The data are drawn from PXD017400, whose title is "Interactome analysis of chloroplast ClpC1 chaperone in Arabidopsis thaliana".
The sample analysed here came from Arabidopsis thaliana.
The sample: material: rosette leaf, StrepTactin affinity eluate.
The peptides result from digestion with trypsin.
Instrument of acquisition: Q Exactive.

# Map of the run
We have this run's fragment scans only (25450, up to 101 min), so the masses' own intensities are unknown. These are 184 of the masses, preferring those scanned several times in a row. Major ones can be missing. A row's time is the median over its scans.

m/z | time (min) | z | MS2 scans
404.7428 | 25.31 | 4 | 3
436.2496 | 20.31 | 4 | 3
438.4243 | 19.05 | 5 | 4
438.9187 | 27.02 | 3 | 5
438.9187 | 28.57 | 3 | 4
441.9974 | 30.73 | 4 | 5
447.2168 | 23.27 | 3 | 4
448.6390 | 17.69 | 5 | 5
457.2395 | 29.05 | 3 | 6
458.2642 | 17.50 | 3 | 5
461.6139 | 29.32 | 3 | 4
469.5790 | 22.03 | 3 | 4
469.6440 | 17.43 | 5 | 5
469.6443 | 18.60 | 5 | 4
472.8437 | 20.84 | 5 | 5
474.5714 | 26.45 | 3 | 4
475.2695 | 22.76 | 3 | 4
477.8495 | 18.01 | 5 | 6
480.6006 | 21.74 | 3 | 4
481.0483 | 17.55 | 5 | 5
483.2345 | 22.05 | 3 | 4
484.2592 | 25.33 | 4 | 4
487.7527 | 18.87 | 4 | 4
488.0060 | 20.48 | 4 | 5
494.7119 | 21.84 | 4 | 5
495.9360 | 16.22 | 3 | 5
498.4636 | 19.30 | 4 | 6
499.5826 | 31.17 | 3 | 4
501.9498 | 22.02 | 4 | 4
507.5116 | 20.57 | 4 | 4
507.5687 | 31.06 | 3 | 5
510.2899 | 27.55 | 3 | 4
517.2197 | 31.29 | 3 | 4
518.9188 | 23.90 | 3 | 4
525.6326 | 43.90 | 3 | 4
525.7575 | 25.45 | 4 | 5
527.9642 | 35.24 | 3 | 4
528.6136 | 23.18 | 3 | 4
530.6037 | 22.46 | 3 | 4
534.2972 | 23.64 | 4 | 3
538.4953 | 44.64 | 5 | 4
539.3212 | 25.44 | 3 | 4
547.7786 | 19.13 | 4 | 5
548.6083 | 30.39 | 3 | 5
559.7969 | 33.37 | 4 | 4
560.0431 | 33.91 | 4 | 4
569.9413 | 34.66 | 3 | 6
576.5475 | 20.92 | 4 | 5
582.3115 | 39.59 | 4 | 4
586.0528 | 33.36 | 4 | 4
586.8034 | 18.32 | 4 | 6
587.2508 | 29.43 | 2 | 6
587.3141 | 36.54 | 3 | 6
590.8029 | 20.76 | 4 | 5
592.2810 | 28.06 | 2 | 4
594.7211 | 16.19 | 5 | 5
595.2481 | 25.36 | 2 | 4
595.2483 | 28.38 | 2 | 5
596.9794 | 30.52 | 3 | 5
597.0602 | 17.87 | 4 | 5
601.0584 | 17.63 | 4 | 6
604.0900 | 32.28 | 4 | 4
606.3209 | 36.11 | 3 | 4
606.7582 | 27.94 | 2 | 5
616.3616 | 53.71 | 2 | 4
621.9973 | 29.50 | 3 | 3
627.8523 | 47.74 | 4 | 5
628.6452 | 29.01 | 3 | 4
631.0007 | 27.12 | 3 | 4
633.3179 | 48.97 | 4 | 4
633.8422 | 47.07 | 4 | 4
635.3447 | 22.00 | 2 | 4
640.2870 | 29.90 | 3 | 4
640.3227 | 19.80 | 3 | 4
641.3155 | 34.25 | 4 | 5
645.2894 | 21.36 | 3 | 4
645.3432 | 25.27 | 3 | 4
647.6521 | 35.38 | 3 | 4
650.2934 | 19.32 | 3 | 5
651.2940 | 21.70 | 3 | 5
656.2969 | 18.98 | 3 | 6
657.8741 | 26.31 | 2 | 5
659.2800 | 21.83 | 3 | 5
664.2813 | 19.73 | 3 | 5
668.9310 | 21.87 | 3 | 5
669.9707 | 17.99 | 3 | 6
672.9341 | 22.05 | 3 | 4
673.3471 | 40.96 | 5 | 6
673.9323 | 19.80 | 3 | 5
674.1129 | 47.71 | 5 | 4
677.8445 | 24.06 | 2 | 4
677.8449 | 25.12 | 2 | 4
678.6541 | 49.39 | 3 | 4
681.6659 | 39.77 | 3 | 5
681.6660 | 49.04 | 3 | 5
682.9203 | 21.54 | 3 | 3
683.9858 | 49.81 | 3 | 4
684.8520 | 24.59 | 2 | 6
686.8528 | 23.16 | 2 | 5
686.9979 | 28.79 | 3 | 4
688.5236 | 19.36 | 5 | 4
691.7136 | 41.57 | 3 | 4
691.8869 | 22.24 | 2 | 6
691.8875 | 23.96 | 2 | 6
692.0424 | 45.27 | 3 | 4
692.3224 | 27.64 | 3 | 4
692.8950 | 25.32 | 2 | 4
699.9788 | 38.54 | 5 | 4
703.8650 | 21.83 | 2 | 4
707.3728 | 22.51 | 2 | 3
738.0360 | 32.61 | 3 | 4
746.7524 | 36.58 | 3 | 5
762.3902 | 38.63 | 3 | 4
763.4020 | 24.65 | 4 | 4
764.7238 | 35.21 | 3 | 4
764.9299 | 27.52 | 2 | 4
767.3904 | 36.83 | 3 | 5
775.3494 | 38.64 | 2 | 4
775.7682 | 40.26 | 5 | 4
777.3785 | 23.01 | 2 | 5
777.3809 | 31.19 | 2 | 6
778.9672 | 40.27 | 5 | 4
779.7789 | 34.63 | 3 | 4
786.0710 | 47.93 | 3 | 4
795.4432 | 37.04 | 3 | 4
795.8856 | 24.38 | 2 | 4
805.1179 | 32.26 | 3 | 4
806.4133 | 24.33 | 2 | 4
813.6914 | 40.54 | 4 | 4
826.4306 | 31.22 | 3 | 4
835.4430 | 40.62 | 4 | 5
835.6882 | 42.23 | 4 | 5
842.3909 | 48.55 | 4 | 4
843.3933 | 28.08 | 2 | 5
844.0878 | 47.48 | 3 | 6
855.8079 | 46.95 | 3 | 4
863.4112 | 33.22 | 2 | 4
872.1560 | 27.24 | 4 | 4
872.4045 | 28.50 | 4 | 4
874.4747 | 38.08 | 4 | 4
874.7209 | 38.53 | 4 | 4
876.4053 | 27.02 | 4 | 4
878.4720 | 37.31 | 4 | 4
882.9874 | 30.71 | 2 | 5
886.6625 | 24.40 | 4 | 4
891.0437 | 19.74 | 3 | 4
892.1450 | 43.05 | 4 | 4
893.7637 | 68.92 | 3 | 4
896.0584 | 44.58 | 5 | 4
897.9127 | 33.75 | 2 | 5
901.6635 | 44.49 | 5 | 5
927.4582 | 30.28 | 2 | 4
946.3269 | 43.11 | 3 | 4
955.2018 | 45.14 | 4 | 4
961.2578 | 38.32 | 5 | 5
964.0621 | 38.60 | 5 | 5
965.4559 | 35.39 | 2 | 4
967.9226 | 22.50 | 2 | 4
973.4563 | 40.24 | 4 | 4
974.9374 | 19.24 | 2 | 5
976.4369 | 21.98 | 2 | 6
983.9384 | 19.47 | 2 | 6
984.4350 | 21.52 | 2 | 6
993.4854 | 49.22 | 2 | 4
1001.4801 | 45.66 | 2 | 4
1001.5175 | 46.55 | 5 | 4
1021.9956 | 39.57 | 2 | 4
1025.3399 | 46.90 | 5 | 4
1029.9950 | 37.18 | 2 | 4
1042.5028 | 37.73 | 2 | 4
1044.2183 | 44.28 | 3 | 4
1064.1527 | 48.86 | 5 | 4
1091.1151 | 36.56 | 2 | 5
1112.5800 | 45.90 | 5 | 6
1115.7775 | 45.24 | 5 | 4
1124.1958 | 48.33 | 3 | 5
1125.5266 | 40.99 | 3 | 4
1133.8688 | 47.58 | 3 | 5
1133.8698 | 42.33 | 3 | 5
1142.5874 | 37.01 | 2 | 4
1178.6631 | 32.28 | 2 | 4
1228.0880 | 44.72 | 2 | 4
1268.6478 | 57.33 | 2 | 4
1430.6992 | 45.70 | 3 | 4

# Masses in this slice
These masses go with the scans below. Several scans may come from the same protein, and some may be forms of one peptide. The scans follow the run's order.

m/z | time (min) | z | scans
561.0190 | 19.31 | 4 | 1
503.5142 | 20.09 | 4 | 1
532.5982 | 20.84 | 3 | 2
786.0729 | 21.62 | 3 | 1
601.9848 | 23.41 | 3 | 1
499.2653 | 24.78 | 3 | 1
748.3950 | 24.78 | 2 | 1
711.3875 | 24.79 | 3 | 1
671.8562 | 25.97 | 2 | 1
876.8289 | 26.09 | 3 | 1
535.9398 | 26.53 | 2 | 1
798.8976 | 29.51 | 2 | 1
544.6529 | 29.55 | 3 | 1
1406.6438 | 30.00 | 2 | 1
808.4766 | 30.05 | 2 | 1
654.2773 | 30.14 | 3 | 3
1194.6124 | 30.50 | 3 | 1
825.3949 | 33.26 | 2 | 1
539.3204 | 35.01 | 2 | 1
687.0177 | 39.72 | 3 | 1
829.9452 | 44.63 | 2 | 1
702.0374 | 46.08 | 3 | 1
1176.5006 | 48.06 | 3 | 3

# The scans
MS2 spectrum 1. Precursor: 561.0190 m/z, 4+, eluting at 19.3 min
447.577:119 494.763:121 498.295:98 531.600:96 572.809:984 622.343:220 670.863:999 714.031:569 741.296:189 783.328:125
Possible identities:
1. IC(cam)HTNN(deam)C(cam)PVGVASQREELR	about even
2. IC(cam)HTN(deam)NC(cam)PVGVASQREELR	less likely
Protein: Ferredoxin-dependent glutamate synthase 1, chloroplastic/mitochondrial (GLU1, Q9ZNZ7) (or a close relative)
Peaks accounted for (top candidate):
447.577 119 y12+++
494.763 121 y8++
498.295 98 unassigned
531.600 96 unassigned
572.809 984 y10++
622.343 220 y11++
670.863 999 y12++
714.031 569 unassigned
741.296 189 b6+
783.328 125 unassigned

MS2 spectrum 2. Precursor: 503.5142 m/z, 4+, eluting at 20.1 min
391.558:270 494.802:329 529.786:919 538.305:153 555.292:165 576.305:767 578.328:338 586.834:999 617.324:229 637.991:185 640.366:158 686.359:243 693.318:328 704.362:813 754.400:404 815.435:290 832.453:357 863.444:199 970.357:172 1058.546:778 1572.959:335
Possible identities:
1. VGEPEKAEIPEKSEELAR	highly likely
Protein: E3 ubiquitin-protein ligase UPL1 (UPL1, Q8GY23)
Peaks accounted for:
391.558 270 unassigned
494.802 329 unassigned
529.786 919 y9++
538.305 153 unassigned
555.292 165 unassigned
576.305 767 unassigned
578.328 338 unassigned
586.834 999 unassigned
617.324 229 y5+
637.991 185 y17+++
640.366 158 unassigned
686.359 243 y12++
693.318 328 unassigned
704.362 813 y6+
754.400 404 unassigned
815.435 290 y7-NH3+
832.453 357 y7+
863.444 199 y15++
970.357 172 unassigned
1058.546 778 y9+
1572.959 335 unassigned

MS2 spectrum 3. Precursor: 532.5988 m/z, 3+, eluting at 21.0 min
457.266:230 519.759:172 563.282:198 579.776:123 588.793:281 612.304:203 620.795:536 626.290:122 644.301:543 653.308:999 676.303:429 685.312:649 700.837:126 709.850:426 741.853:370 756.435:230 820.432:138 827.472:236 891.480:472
Possible identities:
1. LLEDSM(ox)AEK(cam)MLSR	about even
2. LLEDSM(ox)AEKM(cam)LSR	less likely
3. LLEDSM(ox)AE(cam)KMLSR	less likely
These differ only in where the modification sits.
Protein: Chaperone protein ClpC2, chloroplastic (CLPC2, Q9SXJ7), if the peptide is right
Peaks accounted for (top candidate):
457.266 230 unassigned
519.759 172 y8++
563.282 198 y9++
579.776 123 unassigned
588.793 281 y10-CH4SO++
612.304 203 unassigned
620.795 536 y10++
626.290 122 unassigned
644.301 543 unassigned
653.308 999 unassigned
676.303 429 y11-H2O++
685.312 649 y11++
700.837 126 unassigned
709.850 426 y12-CH4SO++
741.853 370 y12++
756.435 230 unassigned
820.432 138 y6+
827.472 236 unassigned
891.480 472 y7+

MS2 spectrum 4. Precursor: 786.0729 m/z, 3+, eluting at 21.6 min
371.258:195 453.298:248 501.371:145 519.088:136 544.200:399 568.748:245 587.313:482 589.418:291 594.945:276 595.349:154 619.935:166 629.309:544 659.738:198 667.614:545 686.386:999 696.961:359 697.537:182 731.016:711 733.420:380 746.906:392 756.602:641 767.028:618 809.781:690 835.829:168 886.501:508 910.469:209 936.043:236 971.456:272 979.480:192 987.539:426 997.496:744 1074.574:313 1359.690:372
Possible identities:
1. KPQVPSDSASPSTSTTVVSEPVR	highly likely
Protein: Protein argonaute 2 (AGO2, Q9SHF3)
Peaks accounted for:
371.258 195 unassigned
453.298 248 unassigned
501.371 145 unassigned
519.088 136 unassigned
544.200 399 unassigned
568.748 245 unassigned
587.313 482 y5+
589.418 291 unassigned
594.945 276 unassigned
595.349 154 unassigned
619.935 166 unassigned
629.309 544 unassigned
659.738 198 unassigned
667.614 545 unassigned
686.386 999 y6+
696.961 359 unassigned
697.537 182 unassigned
731.016 711 unassigned
733.420 380 unassigned
746.906 392 unassigned
756.602 641 unassigned
767.028 618 unassigned
809.781 690 unassigned
835.829 168 unassigned
886.501 508 y8+
910.469 209 b9+
936.043 236 unassigned
971.456 272 unassigned
979.480 192 b10-H2O+
987.539 426 y9+
997.496 744 b10+
1074.574 313 y10+
1359.690 372 y13+

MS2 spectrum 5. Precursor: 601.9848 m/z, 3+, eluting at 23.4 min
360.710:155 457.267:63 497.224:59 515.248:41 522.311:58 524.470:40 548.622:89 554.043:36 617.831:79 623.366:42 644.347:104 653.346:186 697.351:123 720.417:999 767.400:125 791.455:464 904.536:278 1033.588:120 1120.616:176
Possible identities:
1. AAQDIANSELAPTHPIR	almost certain
Protein: 14-3-3-like protein GF14 chi (GRF1, P42643)
Peaks accounted for:
360.710 155 y6++
457.267 63 unassigned
497.224 59 unassigned
515.248 41 unassigned
522.311 58 y4+
524.470 40 unassigned
548.622 89 unassigned
554.043 36 unassigned
617.831 79 y11++
623.366 42 y5+
644.347 104 y12-H2O++
653.346 186 y12++
697.351 123 unassigned
720.417 999 y6+
767.400 125 y14++
791.455 464 y7+
904.536 278 y8+
1033.588 120 y9+
1120.616 176 y10+

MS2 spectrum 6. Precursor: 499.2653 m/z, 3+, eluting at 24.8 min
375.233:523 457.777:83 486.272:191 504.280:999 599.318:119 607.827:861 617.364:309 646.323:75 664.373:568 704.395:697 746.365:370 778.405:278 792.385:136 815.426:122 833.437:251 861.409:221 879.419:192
Possible identities:
1. GKLNSYESLELSR	highly likely
Protein: Clathrin heavy chain 1 (CHC1, Q0WNJ6) (or a close relative)
Peaks accounted for:
375.233 523 y3+
457.777 83 unassigned
486.272 191 y4-H2O+
504.280 999 y4+
599.318 119 unassigned
607.827 861 unassigned
617.364 309 y5+
646.323 75 b6-NH3+
664.373 568 unassigned
704.395 697 y6+
746.365 370 unassigned
778.405 278 unassigned
792.385 136 b7+
815.426 122 y7-H2O+
833.437 251 y7+
861.409 221 b8-H2O+
879.419 192 b8+

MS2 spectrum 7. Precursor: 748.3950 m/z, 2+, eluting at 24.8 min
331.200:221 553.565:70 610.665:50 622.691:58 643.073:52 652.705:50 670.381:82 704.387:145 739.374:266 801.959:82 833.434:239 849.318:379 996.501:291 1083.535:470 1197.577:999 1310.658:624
Possible identities:
1. GKLNSYESLELSR	almost certain
Protein: Clathrin heavy chain 1 (CHC1, Q0WNJ6) (or a close relative)
Peaks accounted for:
331.200 221 unassigned
553.565 70 unassigned
610.665 50 unassigned
622.691 58 unassigned
643.073 52 unassigned
652.705 50 unassigned
670.381 82 unassigned
704.387 145 y6+
739.374 266 unassigned
801.959 82 unassigned
833.434 239 y7+
849.318 379 unassigned
996.501 291 y8+
1083.535 470 y9+
1197.577 999 y10+
1310.658 624 y11+

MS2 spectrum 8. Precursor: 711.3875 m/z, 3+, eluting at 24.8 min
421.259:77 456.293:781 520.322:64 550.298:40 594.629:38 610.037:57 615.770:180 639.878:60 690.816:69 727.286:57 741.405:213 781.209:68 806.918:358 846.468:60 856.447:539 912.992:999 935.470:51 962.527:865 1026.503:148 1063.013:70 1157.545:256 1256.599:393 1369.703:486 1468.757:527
Possible identities:
1. AHVIVMGATNRPNSIDPALR	highly likely
Protein: Cell division control protein 48 homolog A (CDC48A, P54609) (or a close relative)
Peaks accounted for:
421.259 77 b4+
456.293 781 y4+
520.322 64 b5+
550.298 40 unassigned
594.629 38 unassigned
610.037 57 unassigned
615.770 180 unassigned
639.878 60 unassigned
690.816 69 unassigned
727.286 57 unassigned
741.405 213 y14++
781.209 68 unassigned
806.918 358 y15++
846.468 60 unassigned
856.447 539 y16++
912.992 999 y17++
935.470 51 unassigned
962.527 865 y18++
1026.503 148 unassigned
1063.013 70 unassigned
1157.545 256 unassigned
1256.599 393 unassigned
1369.703 486 unassigned
1468.757 527 unassigned

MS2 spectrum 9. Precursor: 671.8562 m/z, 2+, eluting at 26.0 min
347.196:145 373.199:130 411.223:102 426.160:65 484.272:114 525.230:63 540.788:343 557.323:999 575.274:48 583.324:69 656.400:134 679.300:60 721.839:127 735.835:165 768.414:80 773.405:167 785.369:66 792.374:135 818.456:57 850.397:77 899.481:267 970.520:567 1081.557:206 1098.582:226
Possible identities:
1. MLQADQVPLAEK	almost certain
Protein: N-terminal acetyltransferase A complex auxiliary subunit NAA15 (NAA15, Q8VZM1)
Peaks accounted for:
347.196 145 y3+
373.199 130 unassigned
411.223 102 internal PLAE
426.160 65 unassigned
484.272 114 unassigned
525.230 63 unassigned
540.788 343 y10-H2O++
557.323 999 y5+
575.274 48 unassigned
583.324 69 unassigned
656.400 134 y6+
679.300 60 unassigned
721.839 127 unassigned
735.835 165 unassigned
768.414 80 unassigned
773.405 167 unassigned
785.369 66 unassigned
792.374 135 unassigned
818.456 57 unassigned
850.397 77 unassigned
899.481 267 y8+
970.520 567 y9+
1081.557 206 y10-NH3+
1098.582 226 y10+

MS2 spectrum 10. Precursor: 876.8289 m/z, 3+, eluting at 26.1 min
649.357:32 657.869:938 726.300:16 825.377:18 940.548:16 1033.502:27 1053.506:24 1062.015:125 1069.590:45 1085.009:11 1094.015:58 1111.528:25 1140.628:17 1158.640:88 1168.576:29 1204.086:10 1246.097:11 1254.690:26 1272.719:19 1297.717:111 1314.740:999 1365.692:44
Possible identities: no peptide assigned

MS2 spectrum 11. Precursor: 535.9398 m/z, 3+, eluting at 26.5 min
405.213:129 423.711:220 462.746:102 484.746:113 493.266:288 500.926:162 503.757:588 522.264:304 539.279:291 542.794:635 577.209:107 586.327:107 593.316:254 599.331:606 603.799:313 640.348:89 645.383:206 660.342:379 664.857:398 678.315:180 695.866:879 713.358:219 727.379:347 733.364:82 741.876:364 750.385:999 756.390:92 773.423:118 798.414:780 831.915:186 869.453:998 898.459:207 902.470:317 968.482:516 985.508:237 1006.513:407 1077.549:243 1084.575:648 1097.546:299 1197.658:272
Possible identities:
1. SQALEAHAASFAQFK	almost certain
Protein: Clathrin heavy chain 1 (CHC1, Q0WNJ6) (or a close relative)
Peaks accounted for:
405.213 129 y3-NH3+
423.711 220 unassigned
462.746 102 unassigned
484.746 113 unassigned
493.266 288 unassigned
500.926 162 unassigned
503.757 588 y9++
522.264 304 unassigned
539.279 291 y10++
542.794 635 unassigned
577.209 107 unassigned
586.327 107 unassigned
593.316 254 unassigned
599.331 606 unassigned
603.799 313 y11++
640.348 89 y5+
645.383 206 unassigned
660.342 379 y12++
664.857 398 unassigned
678.315 180 unassigned
695.866 879 y13++
713.358 219 unassigned
727.379 347 y6+
733.364 82 unassigned
741.876 364 unassigned
750.385 999 unassigned
756.390 92 unassigned
773.423 118 unassigned
798.414 780 y7+
831.915 186 unassigned
869.453 998 y8+
898.459 207 unassigned
902.470 317 unassigned
968.482 516 unassigned
985.508 237 unassigned
1006.513 407 y9+
1077.549 243 y10+
1084.575 648 unassigned
1097.546 299 unassigned
1197.658 272 unassigned

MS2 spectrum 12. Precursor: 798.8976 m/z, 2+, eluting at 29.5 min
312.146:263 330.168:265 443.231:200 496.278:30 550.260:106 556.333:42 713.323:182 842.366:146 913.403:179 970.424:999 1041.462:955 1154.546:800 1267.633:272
Possible identities:
1. DTIILAGAEYGSGSSR	almost certain
Protein: Aconitate hydratase 3, mitochondrial (ACO3, Q9SIB9) (or a close relative)
Peaks accounted for:
312.146 263 unassigned
330.168 265 b3+
443.231 200 unassigned
496.278 30 unassigned
550.260 106 y6+
556.333 42 b5+
713.323 182 y7+
842.366 146 y8+
913.403 179 y9+
970.424 999 y10+
1041.462 955 y11+
1154.546 800 y12+
1267.633 272 y13+

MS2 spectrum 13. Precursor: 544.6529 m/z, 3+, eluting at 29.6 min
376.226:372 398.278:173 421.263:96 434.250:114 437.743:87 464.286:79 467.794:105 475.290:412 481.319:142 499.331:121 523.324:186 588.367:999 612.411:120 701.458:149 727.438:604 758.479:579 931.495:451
Possible identities:
1. M(ox)KKSIETPLLLNTK	about even
Protein: Protein DETOXIFICATION 9 (DTX9, Q9C9M8), if the peptide is right
Peaks accounted for:
376.226 372 unassigned
398.278 173 unassigned
421.263 96 unassigned
434.250 114 unassigned
437.743 87 unassigned
464.286 79 unassigned
467.794 105 unassigned
475.290 412 y4+
481.319 142 unassigned
499.331 121 unassigned
523.324 186 unassigned
588.367 999 y5+
612.411 120 unassigned
701.458 149 y6+
727.438 604 unassigned
758.479 579 unassigned
931.495 451 b8+

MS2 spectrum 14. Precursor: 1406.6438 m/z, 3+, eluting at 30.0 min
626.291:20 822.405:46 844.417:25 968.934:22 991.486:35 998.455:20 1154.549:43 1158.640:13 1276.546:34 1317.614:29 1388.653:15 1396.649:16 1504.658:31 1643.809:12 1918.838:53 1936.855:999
Possible identities:
1. GVSTPSC(cam)VSVNYDDFVNDVEAGDM(ox)LLVDGGMMSFMVKSK with an M+1 precursor	about even
2. GVSTPSC(cam)VSVNYDDFVNDVEAGDMLLVDGGM(ox)MSFMVKSK with an M+1 precursor	less likely
3. GVSTPSC(cam)VSVNYDDFVNDVEAGDMLLVDGGMM(ox)SFMVKSK with an M+1 precursor	less likely
4. GVSTPSC(cam)VSVNYDDFVNDVEAGDMLLVDGGMMSFM(ox)VKSK with an M+1 precursor	less likely
These differ only in where the modification sits.
Protein: Plastidial pyruvate kinase 2 (PKP2, Q9FLW9), if the peptide is right
Peaks accounted for (top candidate):
626.291 20 unassigned
822.405 46 unassigned
844.417 25 unassigned
968.934 22 unassigned
991.486 35 unassigned
998.455 20 unassigned
1154.549 43 unassigned
1158.640 13 unassigned
1276.546 34 unassigned
1317.614 29 y12+
1388.653 15 unassigned
1396.649 16 unassigned
1504.658 31 unassigned
1643.809 12 unassigned
1918.838 53 unassigned
1936.855 999 y35++

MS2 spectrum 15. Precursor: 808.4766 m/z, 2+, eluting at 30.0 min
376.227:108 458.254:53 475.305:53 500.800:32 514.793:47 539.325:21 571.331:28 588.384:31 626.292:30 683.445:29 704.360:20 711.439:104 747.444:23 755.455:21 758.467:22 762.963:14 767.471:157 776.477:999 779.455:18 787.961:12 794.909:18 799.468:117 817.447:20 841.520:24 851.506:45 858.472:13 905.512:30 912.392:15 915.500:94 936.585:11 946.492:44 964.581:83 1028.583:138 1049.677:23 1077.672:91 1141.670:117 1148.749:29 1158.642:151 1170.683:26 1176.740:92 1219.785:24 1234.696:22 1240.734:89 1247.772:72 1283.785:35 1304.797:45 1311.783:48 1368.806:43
Possible identities:
1. MKKSIETPLLLNTK	more likely than not
Protein: Protein DETOXIFICATION 9 (DTX9, Q9C9M8), if the peptide is right
Peaks accounted for:
376.227 108 unassigned
458.254 53 b8++
475.305 53 unassigned
500.800 32 unassigned
514.793 47 b9++
539.325 21 unassigned
571.331 28 unassigned
588.384 31 unassigned
626.292 30 unassigned
683.445 29 y6-H2O+
704.360 20 unassigned
711.439 104 unassigned
747.444 23 unassigned
755.455 21 unassigned
758.467 22 unassigned
762.963 14 unassigned
767.471 157 unassigned
776.477 999 unassigned
779.455 18 unassigned
787.961 12 unassigned
794.909 18 unassigned
799.468 117 precursor-H2O++
817.447 20 unassigned
841.520 24 unassigned
851.506 45 unassigned
858.472 13 unassigned
905.512 30 unassigned
912.392 15 unassigned
915.500 94 b8+
936.585 11 unassigned
946.492 44 unassigned
964.581 83 unassigned
1028.583 138 b9+
1049.677 23 unassigned
1077.672 91 unassigned
1141.670 117 b10+
1148.749 29 unassigned
1158.642 151 unassigned
1170.683 26 unassigned
1176.740 92 unassigned
1219.785 24 unassigned
1234.696 22 unassigned
1240.734 89 unassigned
1247.772 72 unassigned
1283.785 35 unassigned
1304.797 45 unassigned
1311.783 48 unassigned
1368.806 43 b12+

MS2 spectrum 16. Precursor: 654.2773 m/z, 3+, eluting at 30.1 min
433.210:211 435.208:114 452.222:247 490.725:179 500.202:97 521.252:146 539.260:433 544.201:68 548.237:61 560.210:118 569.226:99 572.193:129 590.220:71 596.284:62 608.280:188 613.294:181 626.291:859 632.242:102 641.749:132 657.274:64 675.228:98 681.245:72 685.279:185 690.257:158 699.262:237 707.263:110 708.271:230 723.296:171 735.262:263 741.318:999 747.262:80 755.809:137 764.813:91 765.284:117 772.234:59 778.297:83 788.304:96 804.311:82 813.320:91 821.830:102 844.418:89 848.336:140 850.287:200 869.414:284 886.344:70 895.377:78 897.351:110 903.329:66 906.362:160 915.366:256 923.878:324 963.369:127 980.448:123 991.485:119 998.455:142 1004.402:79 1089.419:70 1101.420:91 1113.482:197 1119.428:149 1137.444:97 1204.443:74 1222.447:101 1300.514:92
Possible identities: no confident match

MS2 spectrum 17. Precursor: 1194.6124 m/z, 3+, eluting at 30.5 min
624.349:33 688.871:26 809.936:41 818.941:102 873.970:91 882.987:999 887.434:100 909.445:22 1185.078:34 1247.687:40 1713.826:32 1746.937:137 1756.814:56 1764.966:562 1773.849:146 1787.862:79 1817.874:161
Possible identities:
1. TGEC(cam)IRTHDFYRPIASIAFHAGGELLAVASGHK	about even
Protein: F20D22.9 protein (F20D22.9, O64493), if the peptide is right
Peaks accounted for:
624.349 33 unassigned
688.871 26 unassigned
809.936 41 unassigned
818.941 102 unassigned
873.970 91 y18-H2O++
882.987 999 y18++
887.434 100 unassigned
909.445 22 b15++
1185.078 34 unassigned
1247.687 40 y24-H2O++
1713.826 32 unassigned
1746.937 137 y18-H2O+
1756.814 56 unassigned
1764.966 562 y18+
1773.849 146 unassigned
1787.862 79 unassigned
1817.874 161 b15+

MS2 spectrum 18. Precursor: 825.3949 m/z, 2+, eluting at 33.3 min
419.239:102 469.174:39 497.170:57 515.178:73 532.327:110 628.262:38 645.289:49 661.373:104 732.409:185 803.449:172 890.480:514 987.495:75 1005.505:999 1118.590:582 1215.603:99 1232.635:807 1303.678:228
Possible identities:
1. GSDSANLDSAAEIMIR	almost certain
Protein: Ferredoxin-dependent glutamate synthase 1, chloroplastic/mitochondrial (GLU1, Q9ZNZ7)
Peaks accounted for:
419.239 102 y3+
469.174 39 unassigned
497.170 57 unassigned
515.178 73 b6-NH3+
532.327 110 y4+
628.262 38 b7-NH3+
645.289 49 b7+
661.373 104 y5+
732.409 185 y6+
803.449 172 y7+
890.480 514 y8+
987.495 75 y9-H2O+
1005.505 999 y9+
1118.590 582 y10+
1215.603 99 y11-NH3+
1232.635 807 y11+
1303.678 228 y12+

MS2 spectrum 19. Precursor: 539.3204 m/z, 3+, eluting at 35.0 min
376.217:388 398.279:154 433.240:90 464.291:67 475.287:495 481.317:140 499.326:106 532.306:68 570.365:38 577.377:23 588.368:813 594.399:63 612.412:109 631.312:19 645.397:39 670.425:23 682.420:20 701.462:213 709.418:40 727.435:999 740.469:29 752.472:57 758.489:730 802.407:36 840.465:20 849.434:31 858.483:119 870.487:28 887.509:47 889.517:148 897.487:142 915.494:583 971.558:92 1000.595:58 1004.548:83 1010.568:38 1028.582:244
Possible identities:
1. MKKSIETPLLLNTK	about even
Protein: Protein DETOXIFICATION 9 (DTX9, Q9C9M8), if the peptide is right
Peaks accounted for:
376.217 388 unassigned
398.279 154 unassigned
433.240 90 unassigned
464.291 67 unassigned
475.287 495 y4+
481.317 140 unassigned
499.326 106 unassigned
532.306 68 unassigned
570.365 38 y5-H2O+
577.377 23 unassigned
588.368 813 y5+
594.399 63 unassigned
612.412 109 unassigned
631.312 19 unassigned
645.397 39 unassigned
670.425 23 unassigned
682.420 20 unassigned
701.462 213 y6+
709.418 40 unassigned
727.435 999 unassigned
740.469 29 unassigned
752.472 57 unassigned
758.489 730 unassigned
802.407 36 unassigned
840.465 20 unassigned
849.434 31 unassigned
858.483 119 unassigned
870.487 28 unassigned
887.509 47 unassigned
889.517 148 unassigned
897.487 142 b8-H2O+
915.494 583 b8+
971.558 92 unassigned
1000.595 58 unassigned
1004.548 83 unassigned
1010.568 38 b9-H2O+
1028.582 244 b9+

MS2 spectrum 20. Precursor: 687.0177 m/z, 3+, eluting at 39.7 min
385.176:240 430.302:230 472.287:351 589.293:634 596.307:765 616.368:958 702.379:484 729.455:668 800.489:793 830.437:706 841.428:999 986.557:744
Possible identities:
1. ENLSVANNAC(cam)WAIGELAVK	highly likely
Protein: Transportin-1 (TRN1, Q8H0U4)
Peaks accounted for:
385.176 240 unassigned
430.302 230 y4+
472.287 351 unassigned
589.293 634 unassigned
596.307 765 b6-H2O+
616.368 958 y6+
702.379 484 unassigned
729.455 668 y7+
800.489 793 y8+
830.437 706 unassigned
841.428 999 unassigned
986.557 744 y9+

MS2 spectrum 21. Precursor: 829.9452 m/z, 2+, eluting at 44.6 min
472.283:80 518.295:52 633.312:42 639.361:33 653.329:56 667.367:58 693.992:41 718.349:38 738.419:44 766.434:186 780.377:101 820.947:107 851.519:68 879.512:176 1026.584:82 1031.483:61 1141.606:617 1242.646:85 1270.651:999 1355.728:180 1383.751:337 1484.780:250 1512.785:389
Possible identities: none found

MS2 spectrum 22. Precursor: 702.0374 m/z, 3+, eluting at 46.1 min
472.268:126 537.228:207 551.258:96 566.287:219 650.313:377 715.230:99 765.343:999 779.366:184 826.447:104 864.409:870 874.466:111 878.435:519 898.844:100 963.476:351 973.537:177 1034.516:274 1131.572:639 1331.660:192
Possible identities:
1. VLLQDFTGVPAVVDLAC(cam)MR	highly likely
Protein: Aconitate hydratase 3, mitochondrial (ACO3, Q9SIB9) (or a close relative)
Peaks accounted for:
472.268 126 unassigned
537.228 207 y4+
551.258 96 unassigned
566.287 219 y10++
650.313 377 y5+
715.230 99 unassigned
765.343 999 y6+
779.366 184 unassigned
826.447 104 unassigned
864.409 870 y7+
874.466 111 b8+
878.435 519 unassigned
898.844 100 unassigned
963.476 351 y8+
973.537 177 b9+
1034.516 274 y9+
1131.572 639 y10+
1331.660 192 unassigned

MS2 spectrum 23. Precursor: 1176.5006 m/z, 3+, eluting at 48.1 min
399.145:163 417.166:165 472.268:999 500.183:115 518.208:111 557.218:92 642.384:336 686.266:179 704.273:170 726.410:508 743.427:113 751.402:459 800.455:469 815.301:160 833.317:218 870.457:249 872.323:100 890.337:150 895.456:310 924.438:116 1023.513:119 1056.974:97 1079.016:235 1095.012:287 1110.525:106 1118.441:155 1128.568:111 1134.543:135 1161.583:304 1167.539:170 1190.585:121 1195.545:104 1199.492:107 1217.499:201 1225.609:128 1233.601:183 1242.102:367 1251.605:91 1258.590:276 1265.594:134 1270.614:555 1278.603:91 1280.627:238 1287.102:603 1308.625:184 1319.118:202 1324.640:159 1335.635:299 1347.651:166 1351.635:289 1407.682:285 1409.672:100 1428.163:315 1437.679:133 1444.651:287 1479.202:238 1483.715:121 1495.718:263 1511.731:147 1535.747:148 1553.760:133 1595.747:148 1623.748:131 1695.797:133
Possible identities: unidentified

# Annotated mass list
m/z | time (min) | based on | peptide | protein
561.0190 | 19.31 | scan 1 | IC(cam)HTNN(deam)C(cam)PVGVASQREELR (uncertain) | GLU1 (or a close relative)
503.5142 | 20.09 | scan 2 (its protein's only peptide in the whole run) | VGEPEKAEIPEKSEELAR | UPL1 (rests on one peptide)
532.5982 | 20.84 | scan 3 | LLEDSM(ox)AEK(cam)MLSR (only a guess) | CLPC2, if the peptide is right
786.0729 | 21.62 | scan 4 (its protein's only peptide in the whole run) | KPQVPSDSASPSTSTTVVSEPVR | AGO2 (rests on one peptide)
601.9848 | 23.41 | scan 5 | AAQDIANSELAPTHPIR | GRF1
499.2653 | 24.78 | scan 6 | GKLNSYESLELSR | CHC1 (or a close relative)
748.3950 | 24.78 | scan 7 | GKLNSYESLELSR | CHC1 (or a close relative)
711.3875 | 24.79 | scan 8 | AHVIVMGATNRPNSIDPALR | CDC48A (or a close relative)
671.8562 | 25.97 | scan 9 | MLQADQVPLAEK | NAA15
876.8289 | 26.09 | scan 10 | not assigned | -
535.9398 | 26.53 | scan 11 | SQALEAHAASFAQFK | CHC1 (or a close relative)
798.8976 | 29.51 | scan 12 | DTIILAGAEYGSGSSR | ACO3 (or a close relative)
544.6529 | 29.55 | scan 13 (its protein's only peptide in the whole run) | M(ox)KKSIETPLLLNTK (uncertain) | DTX9, if the peptide is right (rests on one peptide)
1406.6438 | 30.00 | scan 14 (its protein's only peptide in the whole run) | GVSTPSC(cam)VSVNYDDFVNDVEAGDM(ox)LLVDGGMMSFMVKSK with an M+1 precursor (only a guess) | PKP2, if the peptide is right (rests on one peptide)
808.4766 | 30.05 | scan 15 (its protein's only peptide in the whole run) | MKKSIETPLLLNTK (uncertain) | DTX9, if the peptide is right (rests on one peptide)
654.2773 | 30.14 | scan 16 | not assigned | -
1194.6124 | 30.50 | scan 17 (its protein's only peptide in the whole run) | TGEC(cam)IRTHDFYRPIASIAFHAGGELLAVASGHK (uncertain) | F20D22.9, if the peptide is right (rests on one peptide)
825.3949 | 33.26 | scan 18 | GSDSANLDSAAEIMIR | GLU1
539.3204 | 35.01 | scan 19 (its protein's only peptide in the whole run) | MKKSIETPLLLNTK (uncertain) | DTX9, if the peptide is right (rests on one peptide)
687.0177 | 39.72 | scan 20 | ENLSVANNAC(cam)WAIGELAVK | TRN1
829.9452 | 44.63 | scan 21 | not assigned | -
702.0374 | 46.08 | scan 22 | VLLQDFTGVPAVVDLAC(cam)MR | ACO3 (or a close relative)
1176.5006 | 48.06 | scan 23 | not assigned | -

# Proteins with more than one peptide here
- Scans 1 and 18: 2 peptides of Ferredoxin-dependent glutamate synthase 1, chloroplastic/mitochondrial (GLU1, Q9ZNZ7). These scans cover residues 377-392 and 1242-1260 of its 1622 residues. 1 of the peptides could also come from a close relative.
- Scans 6, 7 and 11: 2 peptides of Clathrin heavy chain 1 (CHC1, Q0WNJ6). These scans cover residues 201-215 and 438-450 of its 1705 residues. Each could also come from a close relative.
- Scans 12 and 22: 2 peptides of Aconitate hydratase 3, mitochondrial (ACO3, Q9SIB9). These scans cover residues 179-197 and 862-877 of its 990 residues. Each could also come from a close relative.